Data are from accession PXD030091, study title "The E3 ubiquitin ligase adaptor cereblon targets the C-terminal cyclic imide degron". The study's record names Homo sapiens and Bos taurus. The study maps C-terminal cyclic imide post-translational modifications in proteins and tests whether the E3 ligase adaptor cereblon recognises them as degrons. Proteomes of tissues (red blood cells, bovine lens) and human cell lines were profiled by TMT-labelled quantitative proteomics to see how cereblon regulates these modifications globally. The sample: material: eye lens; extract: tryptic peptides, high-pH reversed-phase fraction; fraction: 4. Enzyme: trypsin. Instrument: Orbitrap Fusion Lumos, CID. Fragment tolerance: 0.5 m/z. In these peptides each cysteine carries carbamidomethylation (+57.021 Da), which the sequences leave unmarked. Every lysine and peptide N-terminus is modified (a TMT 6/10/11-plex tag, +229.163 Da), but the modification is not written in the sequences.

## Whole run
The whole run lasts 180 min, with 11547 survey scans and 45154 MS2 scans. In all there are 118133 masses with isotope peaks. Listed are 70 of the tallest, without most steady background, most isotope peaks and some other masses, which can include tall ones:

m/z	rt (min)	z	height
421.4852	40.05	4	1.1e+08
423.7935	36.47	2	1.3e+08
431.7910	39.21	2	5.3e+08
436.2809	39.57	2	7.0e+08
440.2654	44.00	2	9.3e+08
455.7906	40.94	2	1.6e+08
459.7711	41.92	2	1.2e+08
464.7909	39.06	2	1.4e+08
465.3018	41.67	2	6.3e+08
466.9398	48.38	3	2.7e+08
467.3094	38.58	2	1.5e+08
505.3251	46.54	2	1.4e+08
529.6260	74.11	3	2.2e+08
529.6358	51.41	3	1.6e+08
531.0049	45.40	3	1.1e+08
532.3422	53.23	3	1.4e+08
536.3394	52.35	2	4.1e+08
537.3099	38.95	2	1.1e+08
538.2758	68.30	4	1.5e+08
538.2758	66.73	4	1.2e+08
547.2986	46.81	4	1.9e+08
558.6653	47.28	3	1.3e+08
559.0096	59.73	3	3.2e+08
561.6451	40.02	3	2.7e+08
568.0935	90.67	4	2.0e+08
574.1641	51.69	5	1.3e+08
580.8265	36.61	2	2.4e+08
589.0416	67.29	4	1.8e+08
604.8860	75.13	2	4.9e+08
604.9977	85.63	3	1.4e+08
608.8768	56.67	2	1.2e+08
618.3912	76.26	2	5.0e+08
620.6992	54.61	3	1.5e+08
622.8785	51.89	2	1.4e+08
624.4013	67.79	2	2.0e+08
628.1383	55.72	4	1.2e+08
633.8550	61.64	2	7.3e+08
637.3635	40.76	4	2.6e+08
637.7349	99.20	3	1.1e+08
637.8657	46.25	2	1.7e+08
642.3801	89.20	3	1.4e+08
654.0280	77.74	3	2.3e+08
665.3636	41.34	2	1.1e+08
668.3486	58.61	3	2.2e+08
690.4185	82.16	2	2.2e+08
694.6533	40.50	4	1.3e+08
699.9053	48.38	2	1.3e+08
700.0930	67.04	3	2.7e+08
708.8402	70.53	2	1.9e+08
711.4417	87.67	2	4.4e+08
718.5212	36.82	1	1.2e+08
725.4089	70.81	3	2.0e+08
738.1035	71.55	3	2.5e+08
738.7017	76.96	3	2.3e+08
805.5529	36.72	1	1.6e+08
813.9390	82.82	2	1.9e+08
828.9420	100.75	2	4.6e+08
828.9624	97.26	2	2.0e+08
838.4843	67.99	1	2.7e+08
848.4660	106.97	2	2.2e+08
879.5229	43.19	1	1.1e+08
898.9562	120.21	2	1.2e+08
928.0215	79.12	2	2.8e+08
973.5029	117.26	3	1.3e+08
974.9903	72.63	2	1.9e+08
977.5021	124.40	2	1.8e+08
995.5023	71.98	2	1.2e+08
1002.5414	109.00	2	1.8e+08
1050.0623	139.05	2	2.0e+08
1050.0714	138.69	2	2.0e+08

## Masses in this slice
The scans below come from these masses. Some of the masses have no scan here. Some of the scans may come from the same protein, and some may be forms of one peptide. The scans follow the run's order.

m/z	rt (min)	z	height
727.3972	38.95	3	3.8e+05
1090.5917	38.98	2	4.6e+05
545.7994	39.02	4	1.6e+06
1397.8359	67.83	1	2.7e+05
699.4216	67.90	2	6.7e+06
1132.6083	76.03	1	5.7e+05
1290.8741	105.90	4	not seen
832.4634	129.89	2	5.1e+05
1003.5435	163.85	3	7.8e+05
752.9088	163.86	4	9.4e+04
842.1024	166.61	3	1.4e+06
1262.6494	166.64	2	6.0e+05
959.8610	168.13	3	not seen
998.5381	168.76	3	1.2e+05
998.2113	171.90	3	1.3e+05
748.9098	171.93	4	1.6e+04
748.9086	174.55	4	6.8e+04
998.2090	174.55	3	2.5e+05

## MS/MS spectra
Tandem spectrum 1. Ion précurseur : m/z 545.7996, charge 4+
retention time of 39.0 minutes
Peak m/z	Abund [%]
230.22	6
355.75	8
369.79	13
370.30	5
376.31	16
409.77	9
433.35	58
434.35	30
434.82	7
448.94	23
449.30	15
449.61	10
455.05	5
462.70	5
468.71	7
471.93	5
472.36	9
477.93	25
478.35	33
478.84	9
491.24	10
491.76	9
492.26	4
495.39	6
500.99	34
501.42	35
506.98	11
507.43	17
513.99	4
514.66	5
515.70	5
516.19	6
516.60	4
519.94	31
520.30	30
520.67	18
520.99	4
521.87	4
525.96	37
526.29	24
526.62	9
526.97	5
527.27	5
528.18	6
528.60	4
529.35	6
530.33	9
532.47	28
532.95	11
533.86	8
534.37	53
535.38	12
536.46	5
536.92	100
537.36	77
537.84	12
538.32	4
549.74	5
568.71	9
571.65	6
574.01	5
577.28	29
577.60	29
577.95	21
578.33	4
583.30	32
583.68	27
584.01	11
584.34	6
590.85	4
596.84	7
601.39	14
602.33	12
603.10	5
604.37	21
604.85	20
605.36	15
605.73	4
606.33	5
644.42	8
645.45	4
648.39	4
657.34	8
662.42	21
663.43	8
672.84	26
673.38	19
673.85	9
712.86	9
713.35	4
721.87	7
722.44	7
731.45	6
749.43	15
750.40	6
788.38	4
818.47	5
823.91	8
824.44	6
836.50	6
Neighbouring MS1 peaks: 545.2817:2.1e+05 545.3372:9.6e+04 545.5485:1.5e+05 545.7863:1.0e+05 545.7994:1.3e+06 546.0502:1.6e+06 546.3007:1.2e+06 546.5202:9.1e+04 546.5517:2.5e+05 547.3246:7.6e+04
Marked peaks:
y1 +K: 376.31
y2 +G: 433.35
y3 +T: 534.37
y5 +GA: 662.42
y6 +S: 749.43
y7 +S: 836.50
b3 +ATQ: 530.33
b4 +A: 601.39
b5++ +H: 369.79
b7++ +EN: 491.24
b9++ +II: 604.37
b10++ +H: 672.84
b11+++ or y8-H2O++: 478.35
b4-H2O or b15+++: 583.30
y3 iso1: 535.38
y5 iso1: 663.43
y6 iso1: 750.40
Call: ATQAHENIIHSSGATGK
Posterior probability: 99%
Runners-up: none close
Source protein: Zeta-crystallin (CRYZ, O97764)

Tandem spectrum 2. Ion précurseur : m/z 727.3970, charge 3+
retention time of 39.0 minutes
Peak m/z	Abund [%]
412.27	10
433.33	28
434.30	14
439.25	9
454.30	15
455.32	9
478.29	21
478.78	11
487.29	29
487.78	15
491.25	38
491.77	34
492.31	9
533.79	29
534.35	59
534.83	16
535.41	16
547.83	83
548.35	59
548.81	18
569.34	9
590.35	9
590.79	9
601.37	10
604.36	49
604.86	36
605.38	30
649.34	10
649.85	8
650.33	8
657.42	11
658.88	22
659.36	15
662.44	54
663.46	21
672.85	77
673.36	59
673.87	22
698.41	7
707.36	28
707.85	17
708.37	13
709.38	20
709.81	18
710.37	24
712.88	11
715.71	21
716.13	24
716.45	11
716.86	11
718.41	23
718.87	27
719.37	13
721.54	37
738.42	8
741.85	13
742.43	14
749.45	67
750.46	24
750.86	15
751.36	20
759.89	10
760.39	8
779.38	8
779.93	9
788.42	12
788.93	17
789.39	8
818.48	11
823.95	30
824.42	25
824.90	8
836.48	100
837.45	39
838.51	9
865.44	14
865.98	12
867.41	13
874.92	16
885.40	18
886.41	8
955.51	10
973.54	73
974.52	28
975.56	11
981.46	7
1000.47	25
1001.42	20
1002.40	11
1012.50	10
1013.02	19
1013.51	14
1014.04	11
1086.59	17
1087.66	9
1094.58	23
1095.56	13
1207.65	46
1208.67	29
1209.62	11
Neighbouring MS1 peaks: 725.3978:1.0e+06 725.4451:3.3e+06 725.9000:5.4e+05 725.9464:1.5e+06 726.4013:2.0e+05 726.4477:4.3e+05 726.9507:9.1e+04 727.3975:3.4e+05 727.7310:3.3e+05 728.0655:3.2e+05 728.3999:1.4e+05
Same neutral mass as scan 1, at another charge and at about the same time. Shared peaks include scan 1's b7++, b9++, b10++, y2, y3, y5, y6 and y7.
Marked peaks:
y2 +GK: 433.33
y3 +T: 534.35
y4 +A: 605.38
y5 +G: 662.44
y6 +S: 749.45
y7 +S: 836.48
y8 +H: 973.54
y8++: 487.29
y9 +I: 1086.59
y11++ +NI: 657.42
b4: 601.37
b5 +H: 738.42
b6 +E: 867.41
b7 +N: 981.46
b7++: 491.25
b8 +I: 1094.58
b8++: 547.83
b9 +I: 1207.65
b9++: 604.36
b10++ +H: 672.85
b11++ +S: 716.45
b12++ +S: 759.89
b13++ +G: 788.42
b14++ +A: 823.95
y7-H2O: 818.48
b13-H2O++: 779.38
precursor-H2O+++: 721.54
y5 iso1: 663.46
y6 iso1: 750.46
y7 iso1: 837.45
y8 iso1: 974.52
y9 iso1: 1087.66
b8 iso1: 1095.56
b9 iso1: 1208.67
Call: ATQAHENIIHSSGATGK
Posterior probability: 99%
Runners-up: none close
Source protein: Zeta-crystallin (CRYZ, O97764)

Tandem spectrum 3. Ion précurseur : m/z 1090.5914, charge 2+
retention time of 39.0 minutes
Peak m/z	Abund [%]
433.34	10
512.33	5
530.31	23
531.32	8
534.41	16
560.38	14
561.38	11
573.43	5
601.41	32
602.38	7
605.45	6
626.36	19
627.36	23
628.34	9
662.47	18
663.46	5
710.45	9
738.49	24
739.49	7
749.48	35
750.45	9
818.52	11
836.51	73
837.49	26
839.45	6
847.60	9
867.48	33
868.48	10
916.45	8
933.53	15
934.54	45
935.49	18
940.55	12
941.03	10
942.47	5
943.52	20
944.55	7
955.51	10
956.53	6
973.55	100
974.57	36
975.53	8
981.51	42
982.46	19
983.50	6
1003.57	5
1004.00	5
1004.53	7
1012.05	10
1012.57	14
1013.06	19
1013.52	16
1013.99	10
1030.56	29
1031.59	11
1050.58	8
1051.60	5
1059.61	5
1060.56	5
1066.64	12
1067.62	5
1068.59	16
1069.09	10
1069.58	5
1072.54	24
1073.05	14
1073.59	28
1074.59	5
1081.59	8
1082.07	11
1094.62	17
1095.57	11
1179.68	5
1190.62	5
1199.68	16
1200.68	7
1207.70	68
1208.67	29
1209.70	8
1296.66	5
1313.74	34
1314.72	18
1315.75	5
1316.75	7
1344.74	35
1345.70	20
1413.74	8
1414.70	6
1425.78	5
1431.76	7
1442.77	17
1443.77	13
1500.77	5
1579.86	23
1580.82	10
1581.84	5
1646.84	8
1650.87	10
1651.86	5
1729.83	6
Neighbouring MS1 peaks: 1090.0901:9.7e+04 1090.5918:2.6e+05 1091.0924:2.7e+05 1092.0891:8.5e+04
Same neutral mass as scan 2, at another charge and at about the same time. Shared peaks include that scan's b9, y2, y3, y4, y5, y6, y7 and y8.
Marked peaks:
y2 +GK: 433.34
y3 +T: 534.41
y4 +A: 605.45
y5 +G: 662.47
y6 +S: 749.48
y7 +S: 836.51
y8 +H: 973.55
y10 +II: 1199.68
y11 +N: 1313.74
y12 +E: 1442.77
y13 +H: 1579.86
y14 +A: 1650.87
y16++ +TQ: 940.55
b3 +ATQ: 530.31
b4 +A: 601.41
b5 +H: 738.49
b6 +E: 867.48
b7 +N: 981.51
b8 +I: 1094.62
b9 +I: 1207.70
b10 +H: 1344.74
b11 +S: 1431.76
b14 +SGA: 1646.84
y7-H2O: 818.52
y8-H2O: 955.51
y9-H2O: 1068.59
y11-NH3: 1296.66
y12-NH3: 1425.78
b3-H2O: 512.33
b9-NH3: 1190.62
b11-H2O: 1413.74
b12-H2O: 1500.77
b15-H2O: 1729.83
a4: 573.43
a5: 710.45
a6: 839.45
a8: 1066.64
a9: 1179.68
a10: 1316.75
precursor-H2O++: 1081.59
b3 iso1: 531.32
b4 iso1: 602.38
y5 iso1: 663.46
b5 iso1: 739.49
y6 iso1: 750.45
y7 iso1: 837.49
b6 iso1: 868.48
y8 iso1: 974.57
b7 iso1: 982.46
b8 iso1: 1095.57
y10 iso1: 1200.68
b9 iso1: 1208.67
y11 iso1: 1314.72
b10 iso1: 1345.70
y12 iso1: 1443.77
y13 iso1: 1580.82
y14 iso1: 1651.86
Call: ATQAHENIIHSSGATGK
Posterior probability: 99%
Runners-up: none close
Source protein: Zeta-crystallin (CRYZ, O97764)

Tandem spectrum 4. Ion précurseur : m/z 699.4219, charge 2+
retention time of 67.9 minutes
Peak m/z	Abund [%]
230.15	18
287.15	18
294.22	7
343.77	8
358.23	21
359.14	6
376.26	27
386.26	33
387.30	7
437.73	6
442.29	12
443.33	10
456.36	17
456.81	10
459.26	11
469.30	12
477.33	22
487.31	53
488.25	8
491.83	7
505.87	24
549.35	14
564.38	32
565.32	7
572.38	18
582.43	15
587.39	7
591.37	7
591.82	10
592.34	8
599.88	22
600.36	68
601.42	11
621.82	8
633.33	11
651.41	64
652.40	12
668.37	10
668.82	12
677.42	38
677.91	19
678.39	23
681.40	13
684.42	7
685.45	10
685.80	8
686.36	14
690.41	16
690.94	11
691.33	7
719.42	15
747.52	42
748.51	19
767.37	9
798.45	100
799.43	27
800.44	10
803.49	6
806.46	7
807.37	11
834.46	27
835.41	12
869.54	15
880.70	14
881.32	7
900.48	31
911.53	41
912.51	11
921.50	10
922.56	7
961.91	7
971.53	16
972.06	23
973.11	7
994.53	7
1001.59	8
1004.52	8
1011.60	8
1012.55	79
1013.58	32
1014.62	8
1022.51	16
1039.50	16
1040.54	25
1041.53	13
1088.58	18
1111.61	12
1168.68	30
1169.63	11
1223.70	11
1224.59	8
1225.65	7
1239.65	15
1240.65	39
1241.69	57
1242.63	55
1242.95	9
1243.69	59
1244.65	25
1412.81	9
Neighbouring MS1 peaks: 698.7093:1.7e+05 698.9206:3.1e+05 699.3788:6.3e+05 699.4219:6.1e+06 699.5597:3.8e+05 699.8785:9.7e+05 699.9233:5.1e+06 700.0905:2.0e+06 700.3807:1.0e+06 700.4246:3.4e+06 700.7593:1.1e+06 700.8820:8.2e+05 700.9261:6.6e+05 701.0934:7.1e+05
Marked peaks:
y1 +K: 376.26
y2 +T: 477.33
y3 +S: 564.38
y4 +S: 651.41
y5 +F: 798.45
y6 +L: 911.53
y6++: 456.36
y7 +T: 1012.55
y8 +V: 1111.61
b1 +G: 287.15
b2 +V: 386.26
b3 +T: 487.31
b4 +L: 600.36
b5 +F: 747.52
b6 +S: 834.46
b7 +S: 921.50
b8 +T: 1022.51
y4-H2O: 633.33
b3-H2O: 469.30
b4-H2O: 582.43
b8-H2O: 1004.52
a4: 572.38
a5: 719.42
a6: 806.46
a2 or y1-H2O: 358.23
a3 or y2-H2O: 459.26
precursor-H2O++: 690.41
b2 iso1: 387.30
b3 iso1: 488.25
y3 iso1: 565.32
b4 iso1: 601.42
y4 iso1: 652.40
b5 iso1: 748.51
y5 iso1: 799.43
b6 iso1: 835.41
y6 iso1: 912.51
b7 iso1: 922.56
y7 iso1: 1013.58
Call: GVTLFSSTK
Posterior probability: 99%
Runners-up: none close
Source protein: Zeta-crystallin (CRYZ, O97764)

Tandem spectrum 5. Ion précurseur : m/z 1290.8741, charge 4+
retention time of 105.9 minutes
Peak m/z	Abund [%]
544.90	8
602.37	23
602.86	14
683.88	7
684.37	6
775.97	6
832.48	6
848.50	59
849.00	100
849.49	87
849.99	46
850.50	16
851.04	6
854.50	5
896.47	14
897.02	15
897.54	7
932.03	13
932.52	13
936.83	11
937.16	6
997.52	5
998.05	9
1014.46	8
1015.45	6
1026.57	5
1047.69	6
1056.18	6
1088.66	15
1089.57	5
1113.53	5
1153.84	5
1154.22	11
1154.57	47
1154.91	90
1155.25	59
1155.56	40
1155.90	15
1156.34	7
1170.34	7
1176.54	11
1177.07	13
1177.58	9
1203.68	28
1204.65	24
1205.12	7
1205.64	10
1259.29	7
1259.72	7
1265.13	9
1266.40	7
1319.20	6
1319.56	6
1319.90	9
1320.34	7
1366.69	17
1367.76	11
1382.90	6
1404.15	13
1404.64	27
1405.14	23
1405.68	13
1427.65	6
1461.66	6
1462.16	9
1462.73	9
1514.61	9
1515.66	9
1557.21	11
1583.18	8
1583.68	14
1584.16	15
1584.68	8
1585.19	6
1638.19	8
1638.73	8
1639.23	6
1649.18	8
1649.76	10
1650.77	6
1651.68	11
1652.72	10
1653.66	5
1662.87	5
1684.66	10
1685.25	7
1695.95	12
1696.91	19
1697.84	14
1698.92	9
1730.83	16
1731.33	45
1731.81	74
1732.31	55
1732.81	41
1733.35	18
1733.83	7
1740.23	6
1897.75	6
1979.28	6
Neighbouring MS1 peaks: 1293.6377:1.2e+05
Marked peaks: none
Call: no confident match

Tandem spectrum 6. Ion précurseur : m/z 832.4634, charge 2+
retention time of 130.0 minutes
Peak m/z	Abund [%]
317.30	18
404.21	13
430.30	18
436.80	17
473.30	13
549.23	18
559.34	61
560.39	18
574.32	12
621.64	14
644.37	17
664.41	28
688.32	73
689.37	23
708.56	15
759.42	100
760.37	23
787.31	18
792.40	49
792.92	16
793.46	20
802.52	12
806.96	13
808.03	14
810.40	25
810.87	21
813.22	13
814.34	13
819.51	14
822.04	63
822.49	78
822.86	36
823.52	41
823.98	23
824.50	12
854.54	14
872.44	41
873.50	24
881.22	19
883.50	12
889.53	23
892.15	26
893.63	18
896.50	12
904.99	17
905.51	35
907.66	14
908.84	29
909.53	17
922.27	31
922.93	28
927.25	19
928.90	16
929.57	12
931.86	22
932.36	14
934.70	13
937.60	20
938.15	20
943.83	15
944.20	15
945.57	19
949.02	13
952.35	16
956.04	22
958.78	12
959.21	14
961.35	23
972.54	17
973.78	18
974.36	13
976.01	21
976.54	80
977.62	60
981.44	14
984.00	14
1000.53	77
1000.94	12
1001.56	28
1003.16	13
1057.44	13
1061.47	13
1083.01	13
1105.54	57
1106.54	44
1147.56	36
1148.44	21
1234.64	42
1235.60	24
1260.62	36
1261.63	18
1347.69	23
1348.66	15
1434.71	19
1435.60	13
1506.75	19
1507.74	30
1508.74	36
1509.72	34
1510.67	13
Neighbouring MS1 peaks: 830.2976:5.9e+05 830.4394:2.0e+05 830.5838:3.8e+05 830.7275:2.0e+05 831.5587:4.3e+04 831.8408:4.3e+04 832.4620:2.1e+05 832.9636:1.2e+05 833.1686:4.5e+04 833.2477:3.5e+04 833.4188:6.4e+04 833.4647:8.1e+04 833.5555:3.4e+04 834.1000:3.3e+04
Marked peaks:
y3 +TQR: 404.21
y5 +FI: 664.41
y6 +Q: 792.40
y7 +I: 905.51
y8 +A: 976.54
y9 +E: 1105.54
y10 +E: 1234.64
y11 +L: 1347.69
b1 +S: 317.30
b2 +L: 430.30
b3 +E: 559.34
b4 +E: 688.32
b5 +A: 759.42
b6 +I: 872.44
b7 +Q: 1000.53
b8 +F: 1147.56
b9 +I: 1260.62
b6-H2O: 854.54
b3 iso1: 560.39
b4 iso1: 689.37
b5 iso1: 760.37
b6 iso1: 873.50
y8 iso1: 977.62
y9 iso1: 1106.54
b8 iso1: 1148.44
y10 iso1: 1235.60
b9 iso1: 1261.63
y11 iso1: 1348.66
Call: SLEEAIQFITQR
Posterior probability: 99%
Runners-up: none close
Source protein: Aldehyde dehydrogenase, dimeric NADP-preferring (ALDH3A1, P30907)

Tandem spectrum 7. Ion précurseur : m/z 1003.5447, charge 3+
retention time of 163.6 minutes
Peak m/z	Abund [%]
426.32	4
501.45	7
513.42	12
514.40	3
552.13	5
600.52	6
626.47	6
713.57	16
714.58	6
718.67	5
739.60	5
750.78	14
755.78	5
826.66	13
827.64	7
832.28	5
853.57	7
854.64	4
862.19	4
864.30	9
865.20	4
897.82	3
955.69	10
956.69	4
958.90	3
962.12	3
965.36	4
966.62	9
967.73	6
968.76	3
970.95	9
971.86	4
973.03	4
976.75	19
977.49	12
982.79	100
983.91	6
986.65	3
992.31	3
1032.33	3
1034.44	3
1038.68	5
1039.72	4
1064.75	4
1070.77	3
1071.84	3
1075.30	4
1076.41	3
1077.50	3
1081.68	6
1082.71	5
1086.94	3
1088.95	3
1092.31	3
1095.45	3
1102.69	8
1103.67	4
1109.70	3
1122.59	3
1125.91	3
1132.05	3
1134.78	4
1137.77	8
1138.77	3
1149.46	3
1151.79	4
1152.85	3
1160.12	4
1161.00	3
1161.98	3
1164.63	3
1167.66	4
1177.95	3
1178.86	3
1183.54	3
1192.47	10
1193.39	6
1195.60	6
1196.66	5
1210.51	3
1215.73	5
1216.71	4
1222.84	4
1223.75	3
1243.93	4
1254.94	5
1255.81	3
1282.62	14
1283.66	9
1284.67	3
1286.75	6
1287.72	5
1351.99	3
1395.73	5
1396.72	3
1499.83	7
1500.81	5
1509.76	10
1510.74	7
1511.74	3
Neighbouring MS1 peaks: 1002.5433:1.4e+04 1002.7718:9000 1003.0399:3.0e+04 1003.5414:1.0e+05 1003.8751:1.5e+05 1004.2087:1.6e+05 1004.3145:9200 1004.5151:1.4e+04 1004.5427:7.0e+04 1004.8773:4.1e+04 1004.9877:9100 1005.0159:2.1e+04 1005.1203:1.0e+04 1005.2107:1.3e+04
Marked peaks:
y4: 426.32
y5 +S: 513.42
y6 +L: 626.47
y7 +L: 739.60
y8 +N: 853.57
y9 +L: 966.62
y10 +D: 1081.68
y12 +SN: 1282.62
y13 +L: 1395.73
y14 +N: 1509.76
b3 +GVD: 501.45
b4 +V: 600.52
b5 +I: 713.57
b6 +I: 826.66
b7 +E: 955.69
b8 +M[+15.9949]: 1102.69
b9 +L: 1215.73
b10 +A: 1286.75
b12 +NV: 1499.83
b12++: 750.78
b14++ +NL: 864.30
b20++: 1192.47
y5 iso1: 514.40
b5 iso1: 714.58
b6 iso1: 827.64
y8 iso1: 854.64
b7 iso1: 956.69
y9 iso1: 967.73
y10 iso1: 1082.71
b8 iso1: 1103.67
b9 iso1: 1216.71
y12 iso1: 1283.66
b10 iso1: 1287.72
y13 iso1: 1396.72
b12 iso1: 1500.81
y14 iso1: 1510.74
Call: GVDVIIEM[+15.9949]LANVNLSNDLNLLSHGGR
Posterior probability: 90%
Runners-up: none close
Source protein: Zeta-crystallin (CRYZ, O97764)

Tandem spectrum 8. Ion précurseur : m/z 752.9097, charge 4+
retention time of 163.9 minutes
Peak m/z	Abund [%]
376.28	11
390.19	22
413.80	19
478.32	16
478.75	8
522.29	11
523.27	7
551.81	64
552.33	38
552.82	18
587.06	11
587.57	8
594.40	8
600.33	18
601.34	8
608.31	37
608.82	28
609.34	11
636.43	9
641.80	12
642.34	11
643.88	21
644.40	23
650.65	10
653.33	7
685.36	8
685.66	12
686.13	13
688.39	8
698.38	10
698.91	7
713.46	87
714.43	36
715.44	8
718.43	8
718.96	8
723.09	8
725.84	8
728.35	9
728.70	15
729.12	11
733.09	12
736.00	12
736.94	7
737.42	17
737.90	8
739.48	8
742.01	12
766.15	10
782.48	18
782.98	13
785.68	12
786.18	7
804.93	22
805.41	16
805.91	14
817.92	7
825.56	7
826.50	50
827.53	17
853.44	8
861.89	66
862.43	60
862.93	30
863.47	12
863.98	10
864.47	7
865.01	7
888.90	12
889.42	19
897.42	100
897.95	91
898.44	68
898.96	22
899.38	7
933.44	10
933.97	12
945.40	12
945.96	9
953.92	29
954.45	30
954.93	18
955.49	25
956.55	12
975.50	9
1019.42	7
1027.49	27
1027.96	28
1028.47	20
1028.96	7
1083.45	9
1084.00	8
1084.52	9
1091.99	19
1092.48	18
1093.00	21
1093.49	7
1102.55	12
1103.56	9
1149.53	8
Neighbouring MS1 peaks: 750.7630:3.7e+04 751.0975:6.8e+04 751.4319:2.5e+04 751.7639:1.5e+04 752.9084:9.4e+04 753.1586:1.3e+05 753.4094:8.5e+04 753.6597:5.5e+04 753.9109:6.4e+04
The same neutral mass as scan 7, at another charge and at about the same time. Shared peaks include that scan's b4, b5, b6, b8, y7 and y8.
Marked peaks:
y7: 739.48
y8 +N: 853.44
y13++: 698.38
y15++ +VN: 804.93
y16++ +N: 861.89
y17++ +A: 897.42
y18++ +L: 953.92
y19++ +M[+15.9949]: 1027.49
y20++ +E: 1091.99
b4: 600.33
b5 +I: 713.46
b6 +I: 826.50
b8 +EM[+15.9949]: 1102.55
b8++: 551.81
b8-H2O: 1084.52
b9++ or y6-H2O: 608.31
b4 iso1: 601.34
b5 iso1: 714.43
b6 iso1: 827.53
b8 iso1: 1103.56
Call: GVDVIIEM[+15.9949]LANVNLSNDLNLLSHGGR
Posterior probability: 90%
Runners-up: none close
Source protein: Zeta-crystallin (CRYZ, O97764)

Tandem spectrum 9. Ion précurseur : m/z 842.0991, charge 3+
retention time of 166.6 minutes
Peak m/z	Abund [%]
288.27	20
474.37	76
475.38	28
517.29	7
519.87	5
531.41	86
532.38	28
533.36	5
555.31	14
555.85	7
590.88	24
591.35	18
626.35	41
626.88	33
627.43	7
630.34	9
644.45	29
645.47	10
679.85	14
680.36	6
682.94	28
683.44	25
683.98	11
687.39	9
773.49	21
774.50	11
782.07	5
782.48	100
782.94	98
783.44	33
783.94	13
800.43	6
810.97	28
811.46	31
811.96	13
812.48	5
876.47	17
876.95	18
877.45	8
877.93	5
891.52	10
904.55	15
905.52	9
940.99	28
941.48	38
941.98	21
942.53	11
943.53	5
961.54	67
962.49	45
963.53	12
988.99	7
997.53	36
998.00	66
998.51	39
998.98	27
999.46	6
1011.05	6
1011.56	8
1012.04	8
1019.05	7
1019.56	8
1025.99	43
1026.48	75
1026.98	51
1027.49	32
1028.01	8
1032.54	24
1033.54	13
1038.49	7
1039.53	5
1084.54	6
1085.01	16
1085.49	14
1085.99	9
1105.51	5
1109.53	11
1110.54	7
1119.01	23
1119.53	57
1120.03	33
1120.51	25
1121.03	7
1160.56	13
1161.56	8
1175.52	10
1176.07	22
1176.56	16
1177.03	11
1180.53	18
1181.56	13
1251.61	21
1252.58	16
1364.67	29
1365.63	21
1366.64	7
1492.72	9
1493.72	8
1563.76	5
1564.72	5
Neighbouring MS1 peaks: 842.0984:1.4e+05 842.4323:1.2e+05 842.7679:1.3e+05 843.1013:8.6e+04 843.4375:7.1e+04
Marked peaks:
y2 +LR: 288.27
y3 +W: 474.37
y4 +G: 531.41
y5 +I: 644.45
y6 +E: 773.49
y7 +M: 904.55
y8 +G: 961.54
y9 +A: 1032.54
y10 +Q: 1160.56
y18++: 1019.05
b5: 891.52
b6 +F: 1038.49
b7 +A: 1109.53
b8 +A: 1180.53
b9 +A: 1251.61
b10 +L: 1364.67
b10++: 682.94
b11 +Q: 1492.72
b12 +A: 1563.76
b12++: 782.48
b13++ +G: 810.97
b14++ +M: 876.47
b15++ +E: 940.99
b16++ +I: 997.53
b17++ +G: 1026.48
b18++ +W: 1119.53
b19++ +L: 1175.52
y5-H2O or b9++: 626.35
y3 iso1: 475.38
y4 iso1: 532.38
y5 iso1: 645.47
y6 iso1: 774.50
y7 iso1: 905.52
y8 iso1: 962.49
y9 iso1: 1033.54
b6 iso1: 1039.53
b7 iso1: 1110.54
y10 iso1: 1161.56
b8 iso1: 1181.56
b9 iso1: 1252.58
b10 iso1: 1365.63
b11 iso1: 1493.72
b12 iso1: 1564.72
Call: EEFQQFAAALQAGMEIGWLR
Posterior probability: 99%
Runners-up: none close
Source protein: Zeta-crystallin (CRYZ, O97764)

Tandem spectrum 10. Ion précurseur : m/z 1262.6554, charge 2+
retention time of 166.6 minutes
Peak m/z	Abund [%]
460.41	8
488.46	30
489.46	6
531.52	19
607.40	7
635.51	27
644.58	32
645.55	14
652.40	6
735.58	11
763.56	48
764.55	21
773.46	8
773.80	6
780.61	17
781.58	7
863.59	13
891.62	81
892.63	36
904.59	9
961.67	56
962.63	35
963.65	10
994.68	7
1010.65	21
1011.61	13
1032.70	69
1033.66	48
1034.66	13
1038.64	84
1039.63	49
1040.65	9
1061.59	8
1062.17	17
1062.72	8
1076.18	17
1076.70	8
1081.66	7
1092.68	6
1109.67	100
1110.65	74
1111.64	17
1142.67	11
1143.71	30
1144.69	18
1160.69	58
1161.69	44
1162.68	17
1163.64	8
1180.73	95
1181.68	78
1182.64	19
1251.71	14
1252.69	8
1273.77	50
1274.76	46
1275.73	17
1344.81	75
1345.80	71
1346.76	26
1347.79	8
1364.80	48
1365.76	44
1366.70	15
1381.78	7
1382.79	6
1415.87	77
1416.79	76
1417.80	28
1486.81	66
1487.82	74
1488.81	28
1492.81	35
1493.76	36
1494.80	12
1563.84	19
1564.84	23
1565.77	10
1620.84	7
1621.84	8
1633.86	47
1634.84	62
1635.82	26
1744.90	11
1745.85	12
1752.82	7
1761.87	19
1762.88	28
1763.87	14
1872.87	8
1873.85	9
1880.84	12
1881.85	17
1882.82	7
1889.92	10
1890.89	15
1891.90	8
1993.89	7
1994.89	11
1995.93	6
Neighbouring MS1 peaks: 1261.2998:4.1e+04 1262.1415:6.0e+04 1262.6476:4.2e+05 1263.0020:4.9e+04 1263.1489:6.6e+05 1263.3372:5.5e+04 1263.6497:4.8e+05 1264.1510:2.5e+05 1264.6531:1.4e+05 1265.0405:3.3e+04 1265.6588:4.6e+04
The same neutral mass as scan 9, in a different charge state and at about the same time. Shared peaks include scan 9's b12, y4, y5, y6, y7, y8, y9 and y10.
Marked peaks:
y4: 531.52
y5 +I: 644.58
y6 +E: 773.46
y7 +M: 904.59
y8 +G: 961.67
y9 +A: 1032.70
y10 +Q: 1160.69
y11 +L: 1273.77
y12 +A: 1344.81
y13 +A: 1415.87
y14 +A: 1486.81
y15 +F: 1633.86
b2 +EE: 488.46
b3 +F: 635.51
b4 +Q: 763.56
b5 +Q: 891.62
b6 +F: 1038.64
b7 +A: 1109.67
b8 +A: 1180.73
b9 +A: 1251.71
b10 +L: 1364.80
b11 +Q: 1492.81
b12 +A: 1563.84
b13 +G: 1620.84
y10-H2O: 1142.67
b7-NH3: 1092.68
a2: 460.41
a3: 607.40
a5: 863.59
a6: 1010.65
a7: 1081.66
b2 iso1: 489.46
y5 iso1: 645.55
b4 iso1: 764.55
b5 iso1: 892.63
y8 iso1: 962.63
y9 iso1: 1033.66
b6 iso1: 1039.63
b7 iso1: 1110.65
y10 iso1: 1161.69
b8 iso1: 1181.68
b9 iso1: 1252.69
y11 iso1: 1274.76
y12 iso1: 1345.80
b10 iso1: 1365.76
y13 iso1: 1416.79
y14 iso1: 1487.82
b11 iso1: 1493.76
b13 iso1: 1621.84
Call: EEFQQFAAALQAGMEIGWLR
Posterior probability: 90%
Runners-up: none close
Source protein: Zeta-crystallin (CRYZ, O97764)

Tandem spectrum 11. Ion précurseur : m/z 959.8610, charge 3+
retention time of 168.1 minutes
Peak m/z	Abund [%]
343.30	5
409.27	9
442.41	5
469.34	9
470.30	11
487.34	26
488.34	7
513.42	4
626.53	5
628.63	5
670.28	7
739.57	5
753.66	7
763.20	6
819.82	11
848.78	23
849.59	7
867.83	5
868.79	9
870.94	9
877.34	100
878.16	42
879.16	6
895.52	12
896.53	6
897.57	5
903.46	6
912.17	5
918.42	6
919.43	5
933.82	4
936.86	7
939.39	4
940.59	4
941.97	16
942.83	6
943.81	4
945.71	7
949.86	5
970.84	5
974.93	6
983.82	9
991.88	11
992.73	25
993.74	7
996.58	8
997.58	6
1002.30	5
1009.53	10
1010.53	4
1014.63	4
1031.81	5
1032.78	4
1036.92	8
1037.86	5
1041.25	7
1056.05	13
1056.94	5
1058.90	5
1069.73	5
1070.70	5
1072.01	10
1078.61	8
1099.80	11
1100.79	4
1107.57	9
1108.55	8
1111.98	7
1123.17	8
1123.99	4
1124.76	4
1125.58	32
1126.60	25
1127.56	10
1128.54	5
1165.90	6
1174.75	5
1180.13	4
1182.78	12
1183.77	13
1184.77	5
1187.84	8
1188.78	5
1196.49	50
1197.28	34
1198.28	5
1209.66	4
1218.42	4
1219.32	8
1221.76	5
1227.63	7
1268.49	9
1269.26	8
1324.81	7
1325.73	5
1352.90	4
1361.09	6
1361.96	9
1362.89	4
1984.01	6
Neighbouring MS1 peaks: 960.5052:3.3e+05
Marked peaks:
y4: 487.34
y8: 895.52
y9 +T: 996.58
y10 +E: 1125.58
y14++: 848.78
y22++: 1268.49
b1 +L: 343.30
b2 +V: 442.41
b3 +A: 513.42
b4 +L: 626.53
b5 +L: 739.57
b9: 1182.78
b11++ +RW: 763.20
b12++ +I: 819.82
b13++ +D: 877.34
b14++ +E: 941.97
b15++ +T: 991.88
b19++: 1196.49
y4-H2O: 469.34
y4-NH3: 470.30
y10-H2O: 1107.57
y4 iso1: 488.34
y8 iso1: 896.53
y9 iso1: 997.58
Call: LVALLNTLDRWIDETPPVDQPSR
Posterior probability: 99%
Runners-up: none close
Source protein: Serine/threonine-protein phosphatase 2A activator (PTPA, Q2KJ44)

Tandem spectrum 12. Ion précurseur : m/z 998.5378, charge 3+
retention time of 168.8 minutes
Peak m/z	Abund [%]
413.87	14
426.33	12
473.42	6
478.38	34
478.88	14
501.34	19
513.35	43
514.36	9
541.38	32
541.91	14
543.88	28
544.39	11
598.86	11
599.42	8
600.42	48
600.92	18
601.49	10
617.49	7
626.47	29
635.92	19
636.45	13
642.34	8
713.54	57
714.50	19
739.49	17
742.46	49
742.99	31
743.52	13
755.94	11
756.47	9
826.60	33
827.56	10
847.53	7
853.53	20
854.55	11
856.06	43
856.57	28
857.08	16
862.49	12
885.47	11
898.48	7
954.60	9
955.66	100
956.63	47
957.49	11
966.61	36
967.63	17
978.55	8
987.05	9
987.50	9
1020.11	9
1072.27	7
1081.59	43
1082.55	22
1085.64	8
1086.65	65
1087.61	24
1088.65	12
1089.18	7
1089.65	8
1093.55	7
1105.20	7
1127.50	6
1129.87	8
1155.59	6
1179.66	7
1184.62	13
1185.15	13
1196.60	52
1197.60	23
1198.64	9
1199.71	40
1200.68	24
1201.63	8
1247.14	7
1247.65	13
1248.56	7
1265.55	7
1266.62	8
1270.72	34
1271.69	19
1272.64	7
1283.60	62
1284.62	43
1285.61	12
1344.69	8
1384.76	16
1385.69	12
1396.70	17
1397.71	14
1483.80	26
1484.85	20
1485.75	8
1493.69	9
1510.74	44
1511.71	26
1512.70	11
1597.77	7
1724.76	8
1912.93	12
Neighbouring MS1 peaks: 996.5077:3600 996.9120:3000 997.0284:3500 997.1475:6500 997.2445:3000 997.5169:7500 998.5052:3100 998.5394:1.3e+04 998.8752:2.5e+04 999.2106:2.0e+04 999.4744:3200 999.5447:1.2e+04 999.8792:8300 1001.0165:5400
Against scan 8, this peptide measures about 15.02 Da lighter. Recurring here: scan 8's b4, b5, b6, y7 and y8. Moved by the same mass, divided by the ion's charge: that scan's b8++ to 543.88, y19++ to 1020.11.
Marked peaks:
y4: 426.33
y5 +S: 513.35
y6 +L: 626.47
y7 +L: 739.49
y8 +N: 853.53
y9 +L: 966.61
y10 +D: 1081.59
y10++: 541.38
y11 +N[+0.9840]: 1196.60
y11++: 598.86
y12 +S: 1283.60
y12++: 642.34
y13 +L: 1396.70
y14 +N: 1510.74
y14++: 755.94
y16++ +NV: 862.49
y18++ +LA: 954.60
y19++ +M: 1020.11
y23++: 1247.65
b3 +GVD: 501.34
b4 +V: 600.42
b5 +I: 713.54
b6 +I: 826.60
b7 +E: 955.66
b7++: 478.38
b8 +M: 1086.65
b8++: 543.88
b9 +L: 1199.71
b10 +A: 1270.72
b10++: 635.92
b11 +N: 1384.76
b12 +V: 1483.80
b12++: 742.46
b13 +N: 1597.77
b14++ +L: 856.06
b16 +SN[+0.9840]: 1912.93
b20++: 1184.62
y11-NH3: 1179.66
y12-NH3: 1266.62
a3: 473.42
y5 iso1: 514.36
b5 iso1: 714.50
b6 iso1: 827.56
y8 iso1: 854.55
b7 iso1: 956.63
y9 iso1: 967.63
y10 iso1: 1082.55
b8 iso1: 1087.61
b9 iso1: 1200.68
b10 iso1: 1271.69
y12 iso1: 1284.62
b11 iso1: 1385.69
y13 iso1: 1397.71
b12 iso1: 1484.85
y14 iso1: 1511.71
Call: GVDVIIEMLANVNLSN[+0.9840]DLNLLSHGGR
Posterior probability: 85%
Runners-up: GVDVIIEMLANVNLSNDLN[+0.9840]LLSHGGR (10%)
Same sequence; the site is what is uncertain.
Source protein: Zeta-crystallin (CRYZ, O97764)

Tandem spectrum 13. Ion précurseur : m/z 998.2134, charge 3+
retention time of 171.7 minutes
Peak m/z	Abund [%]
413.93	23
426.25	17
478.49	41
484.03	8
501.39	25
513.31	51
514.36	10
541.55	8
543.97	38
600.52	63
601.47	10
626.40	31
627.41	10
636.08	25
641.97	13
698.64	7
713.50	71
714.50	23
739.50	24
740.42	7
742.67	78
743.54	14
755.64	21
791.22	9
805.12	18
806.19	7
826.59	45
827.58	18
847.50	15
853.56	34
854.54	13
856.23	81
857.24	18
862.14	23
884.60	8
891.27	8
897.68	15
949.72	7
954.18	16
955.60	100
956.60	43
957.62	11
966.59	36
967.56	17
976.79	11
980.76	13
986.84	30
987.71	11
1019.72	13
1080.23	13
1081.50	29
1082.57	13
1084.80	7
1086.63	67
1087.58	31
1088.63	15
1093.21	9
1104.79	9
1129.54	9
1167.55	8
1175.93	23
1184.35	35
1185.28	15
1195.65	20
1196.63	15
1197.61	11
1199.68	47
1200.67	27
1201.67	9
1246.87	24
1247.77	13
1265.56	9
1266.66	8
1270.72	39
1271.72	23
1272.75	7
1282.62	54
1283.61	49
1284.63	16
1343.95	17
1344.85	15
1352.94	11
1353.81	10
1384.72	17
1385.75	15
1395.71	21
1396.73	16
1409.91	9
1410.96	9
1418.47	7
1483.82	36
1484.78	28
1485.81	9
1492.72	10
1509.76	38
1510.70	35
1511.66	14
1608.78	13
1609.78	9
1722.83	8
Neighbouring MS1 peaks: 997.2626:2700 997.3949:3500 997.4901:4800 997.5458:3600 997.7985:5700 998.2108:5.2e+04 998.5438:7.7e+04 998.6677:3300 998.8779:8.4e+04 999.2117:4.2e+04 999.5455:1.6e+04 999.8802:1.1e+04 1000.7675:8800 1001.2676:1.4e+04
Compared with scan 12, this peptide measures about 0.97 Da lighter. The peaks in common include that scan's y9, y10, y10++, y12++, y14++, y16++, y18++ and y19++.
Marked peaks:
y4: 426.25
y5 +S: 513.31
y6 +L: 626.40
y7 +L: 739.50
y8 +N: 853.56
y9 +L: 966.59
y9++: 484.03
y10 +D: 1081.50
y10++: 541.55
y11 +N: 1195.65
y12 +S: 1282.62
y12++: 641.97
y13 +L: 1395.71
y13++: 698.64
y14 +N: 1509.76
y14++: 755.64
y15 +V: 1608.78
y15++: 805.12
y16 +N: 1722.83
y16++: 862.14
y17++ +A: 897.68
y18++ +L: 954.18
y19++ +M: 1019.72
y23++: 1246.87
b3 +GVD: 501.39
b5 +VI: 713.50
b6 +I: 826.59
b7 +E: 955.60
b7++: 478.49
b8 +M: 1086.63
b8++: 543.97
b9 +L: 1199.68
b10 +A: 1270.72
b11 +N: 1384.72
b12 +V: 1483.82
b14++ +NL: 856.23
b20++: 1184.35
b23++ +LSH: 1352.94
b25++ +GG: 1409.91
b23-H2O++: 1343.95
b4 or b9++: 600.52
y5 iso1: 514.36
y6 iso1: 627.41
b5 iso1: 714.50
y7 iso1: 740.42
b6 iso1: 827.58
y8 iso1: 854.54
y9 iso1: 967.56
y10 iso1: 1082.57
b8 iso1: 1087.58
y11 iso1: 1196.63
b9 iso1: 1200.67
b10 iso1: 1271.72
y12 iso1: 1283.61
b11 iso1: 1385.75
y13 iso1: 1396.73
b12 iso1: 1484.78
y14 iso1: 1510.70
y15 iso1: 1609.78
Call: GVDVIIEMLANVNLSNDLNLLSHGGR
Posterior probability: 90%
Runners-up: none close
Source protein: Zeta-crystallin (CRYZ, O97764)

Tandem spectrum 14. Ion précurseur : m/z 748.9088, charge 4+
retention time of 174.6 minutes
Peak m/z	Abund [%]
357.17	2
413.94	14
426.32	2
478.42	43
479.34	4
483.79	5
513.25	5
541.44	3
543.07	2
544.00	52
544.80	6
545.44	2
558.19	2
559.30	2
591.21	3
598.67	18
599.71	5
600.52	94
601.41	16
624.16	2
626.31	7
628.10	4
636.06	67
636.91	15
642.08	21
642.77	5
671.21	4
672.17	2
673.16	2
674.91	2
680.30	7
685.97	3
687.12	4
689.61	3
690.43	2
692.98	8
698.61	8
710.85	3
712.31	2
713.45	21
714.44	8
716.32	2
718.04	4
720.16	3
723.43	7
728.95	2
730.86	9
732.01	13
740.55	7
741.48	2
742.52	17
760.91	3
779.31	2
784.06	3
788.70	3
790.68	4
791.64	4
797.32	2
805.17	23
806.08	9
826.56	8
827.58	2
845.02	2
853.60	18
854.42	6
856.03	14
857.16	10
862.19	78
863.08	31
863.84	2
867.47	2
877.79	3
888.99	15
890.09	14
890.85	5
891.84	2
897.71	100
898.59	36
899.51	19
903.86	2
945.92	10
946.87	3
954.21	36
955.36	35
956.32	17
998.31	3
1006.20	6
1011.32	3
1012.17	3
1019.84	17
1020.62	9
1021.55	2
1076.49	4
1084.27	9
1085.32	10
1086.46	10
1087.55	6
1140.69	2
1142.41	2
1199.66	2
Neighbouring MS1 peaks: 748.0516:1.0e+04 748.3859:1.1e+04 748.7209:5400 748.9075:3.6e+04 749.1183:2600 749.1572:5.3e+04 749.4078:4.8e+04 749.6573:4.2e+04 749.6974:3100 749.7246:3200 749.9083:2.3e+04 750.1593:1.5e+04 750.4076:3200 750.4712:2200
Same neutral mass as scan 13, at another charge, but 3 min later. Recurring here: scan 13's y8, y12++, y13++, y15++, y16++, y17++, y18++ and y19++.
Marked peaks:
y4: 426.32
y5 +S: 513.25
y6 +L: 626.31
y8 +NL: 853.60
y12++: 642.08
y13++ +L: 698.61
y15++ +VN: 805.17
y16++ +N: 862.19
y17++ +A: 897.71
y18++ +L: 954.21
y19++ +M: 1019.84
y20++ +E: 1084.27
y21++ +I: 1140.69
b4: 600.52
b5 +I: 713.45
b6 +I: 826.56
b6++: 413.94
b7++ +E: 478.42
b8++ +M: 544.00
b9 +L: 1199.66
b11++ +AN: 692.98
b12++ +V: 742.52
b14++ +NL: 856.03
y11++ or y17+++: 598.67
b4 iso1: 601.41
b5 iso1: 714.44
b6 iso1: 827.58
y8 iso1: 854.42
Call: GVDVIIEMLANVNLSNDLNLLSHGGR
Posterior probability: 99%
Runners-up: none close
Source protein: Zeta-crystallin (CRYZ, O97764)

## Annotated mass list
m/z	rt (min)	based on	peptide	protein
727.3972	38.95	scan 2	ATQAHENIIHSSGATGK	CRYZ
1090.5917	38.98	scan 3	ATQAHENIIHSSGATGK	CRYZ
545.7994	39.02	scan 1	ATQAHENIIHSSGATGK	CRYZ
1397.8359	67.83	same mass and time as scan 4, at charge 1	GVTLFSSTK	CRYZ
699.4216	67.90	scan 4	GVTLFSSTK	CRYZ
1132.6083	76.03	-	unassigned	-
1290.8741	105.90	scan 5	unassigned	-
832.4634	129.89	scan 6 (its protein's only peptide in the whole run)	SLEEAIQFITQR	ALDH3A1 (rests on one peptide)
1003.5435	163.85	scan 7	GVDVIIEM[+15.9949]LANVNLSNDLNLLSHGGR	CRYZ
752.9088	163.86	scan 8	GVDVIIEM[+15.9949]LANVNLSNDLNLLSHGGR	CRYZ
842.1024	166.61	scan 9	EEFQQFAAALQAGMEIGWLR	CRYZ
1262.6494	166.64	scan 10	EEFQQFAAALQAGMEIGWLR	CRYZ
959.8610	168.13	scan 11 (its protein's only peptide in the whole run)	LVALLNTLDRWIDETPPVDQPSR	PTPA (rests on one peptide)
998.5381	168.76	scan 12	GVDVIIEMLANVNLSN[+0.9840]DLNLLSHGGR (site uncertain)	CRYZ
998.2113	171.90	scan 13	GVDVIIEMLANVNLSNDLNLLSHGGR	CRYZ
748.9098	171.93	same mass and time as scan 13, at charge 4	GVDVIIEMLANVNLSNDLNLLSHGGR	CRYZ
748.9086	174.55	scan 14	GVDVIIEMLANVNLSNDLNLLSHGGR	CRYZ
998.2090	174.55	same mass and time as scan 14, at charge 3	GVDVIIEMLANVNLSNDLNLLSHGGR	CRYZ

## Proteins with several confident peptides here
- Scans 1, 2, 3, 4, 7, 8, 9, 10, 12, 13 and 14: 4 peptides of Zeta-crystallin (CRYZ, O97764). These scans cover residues 217-242, 268-296 and 308-324 of its 330 residues.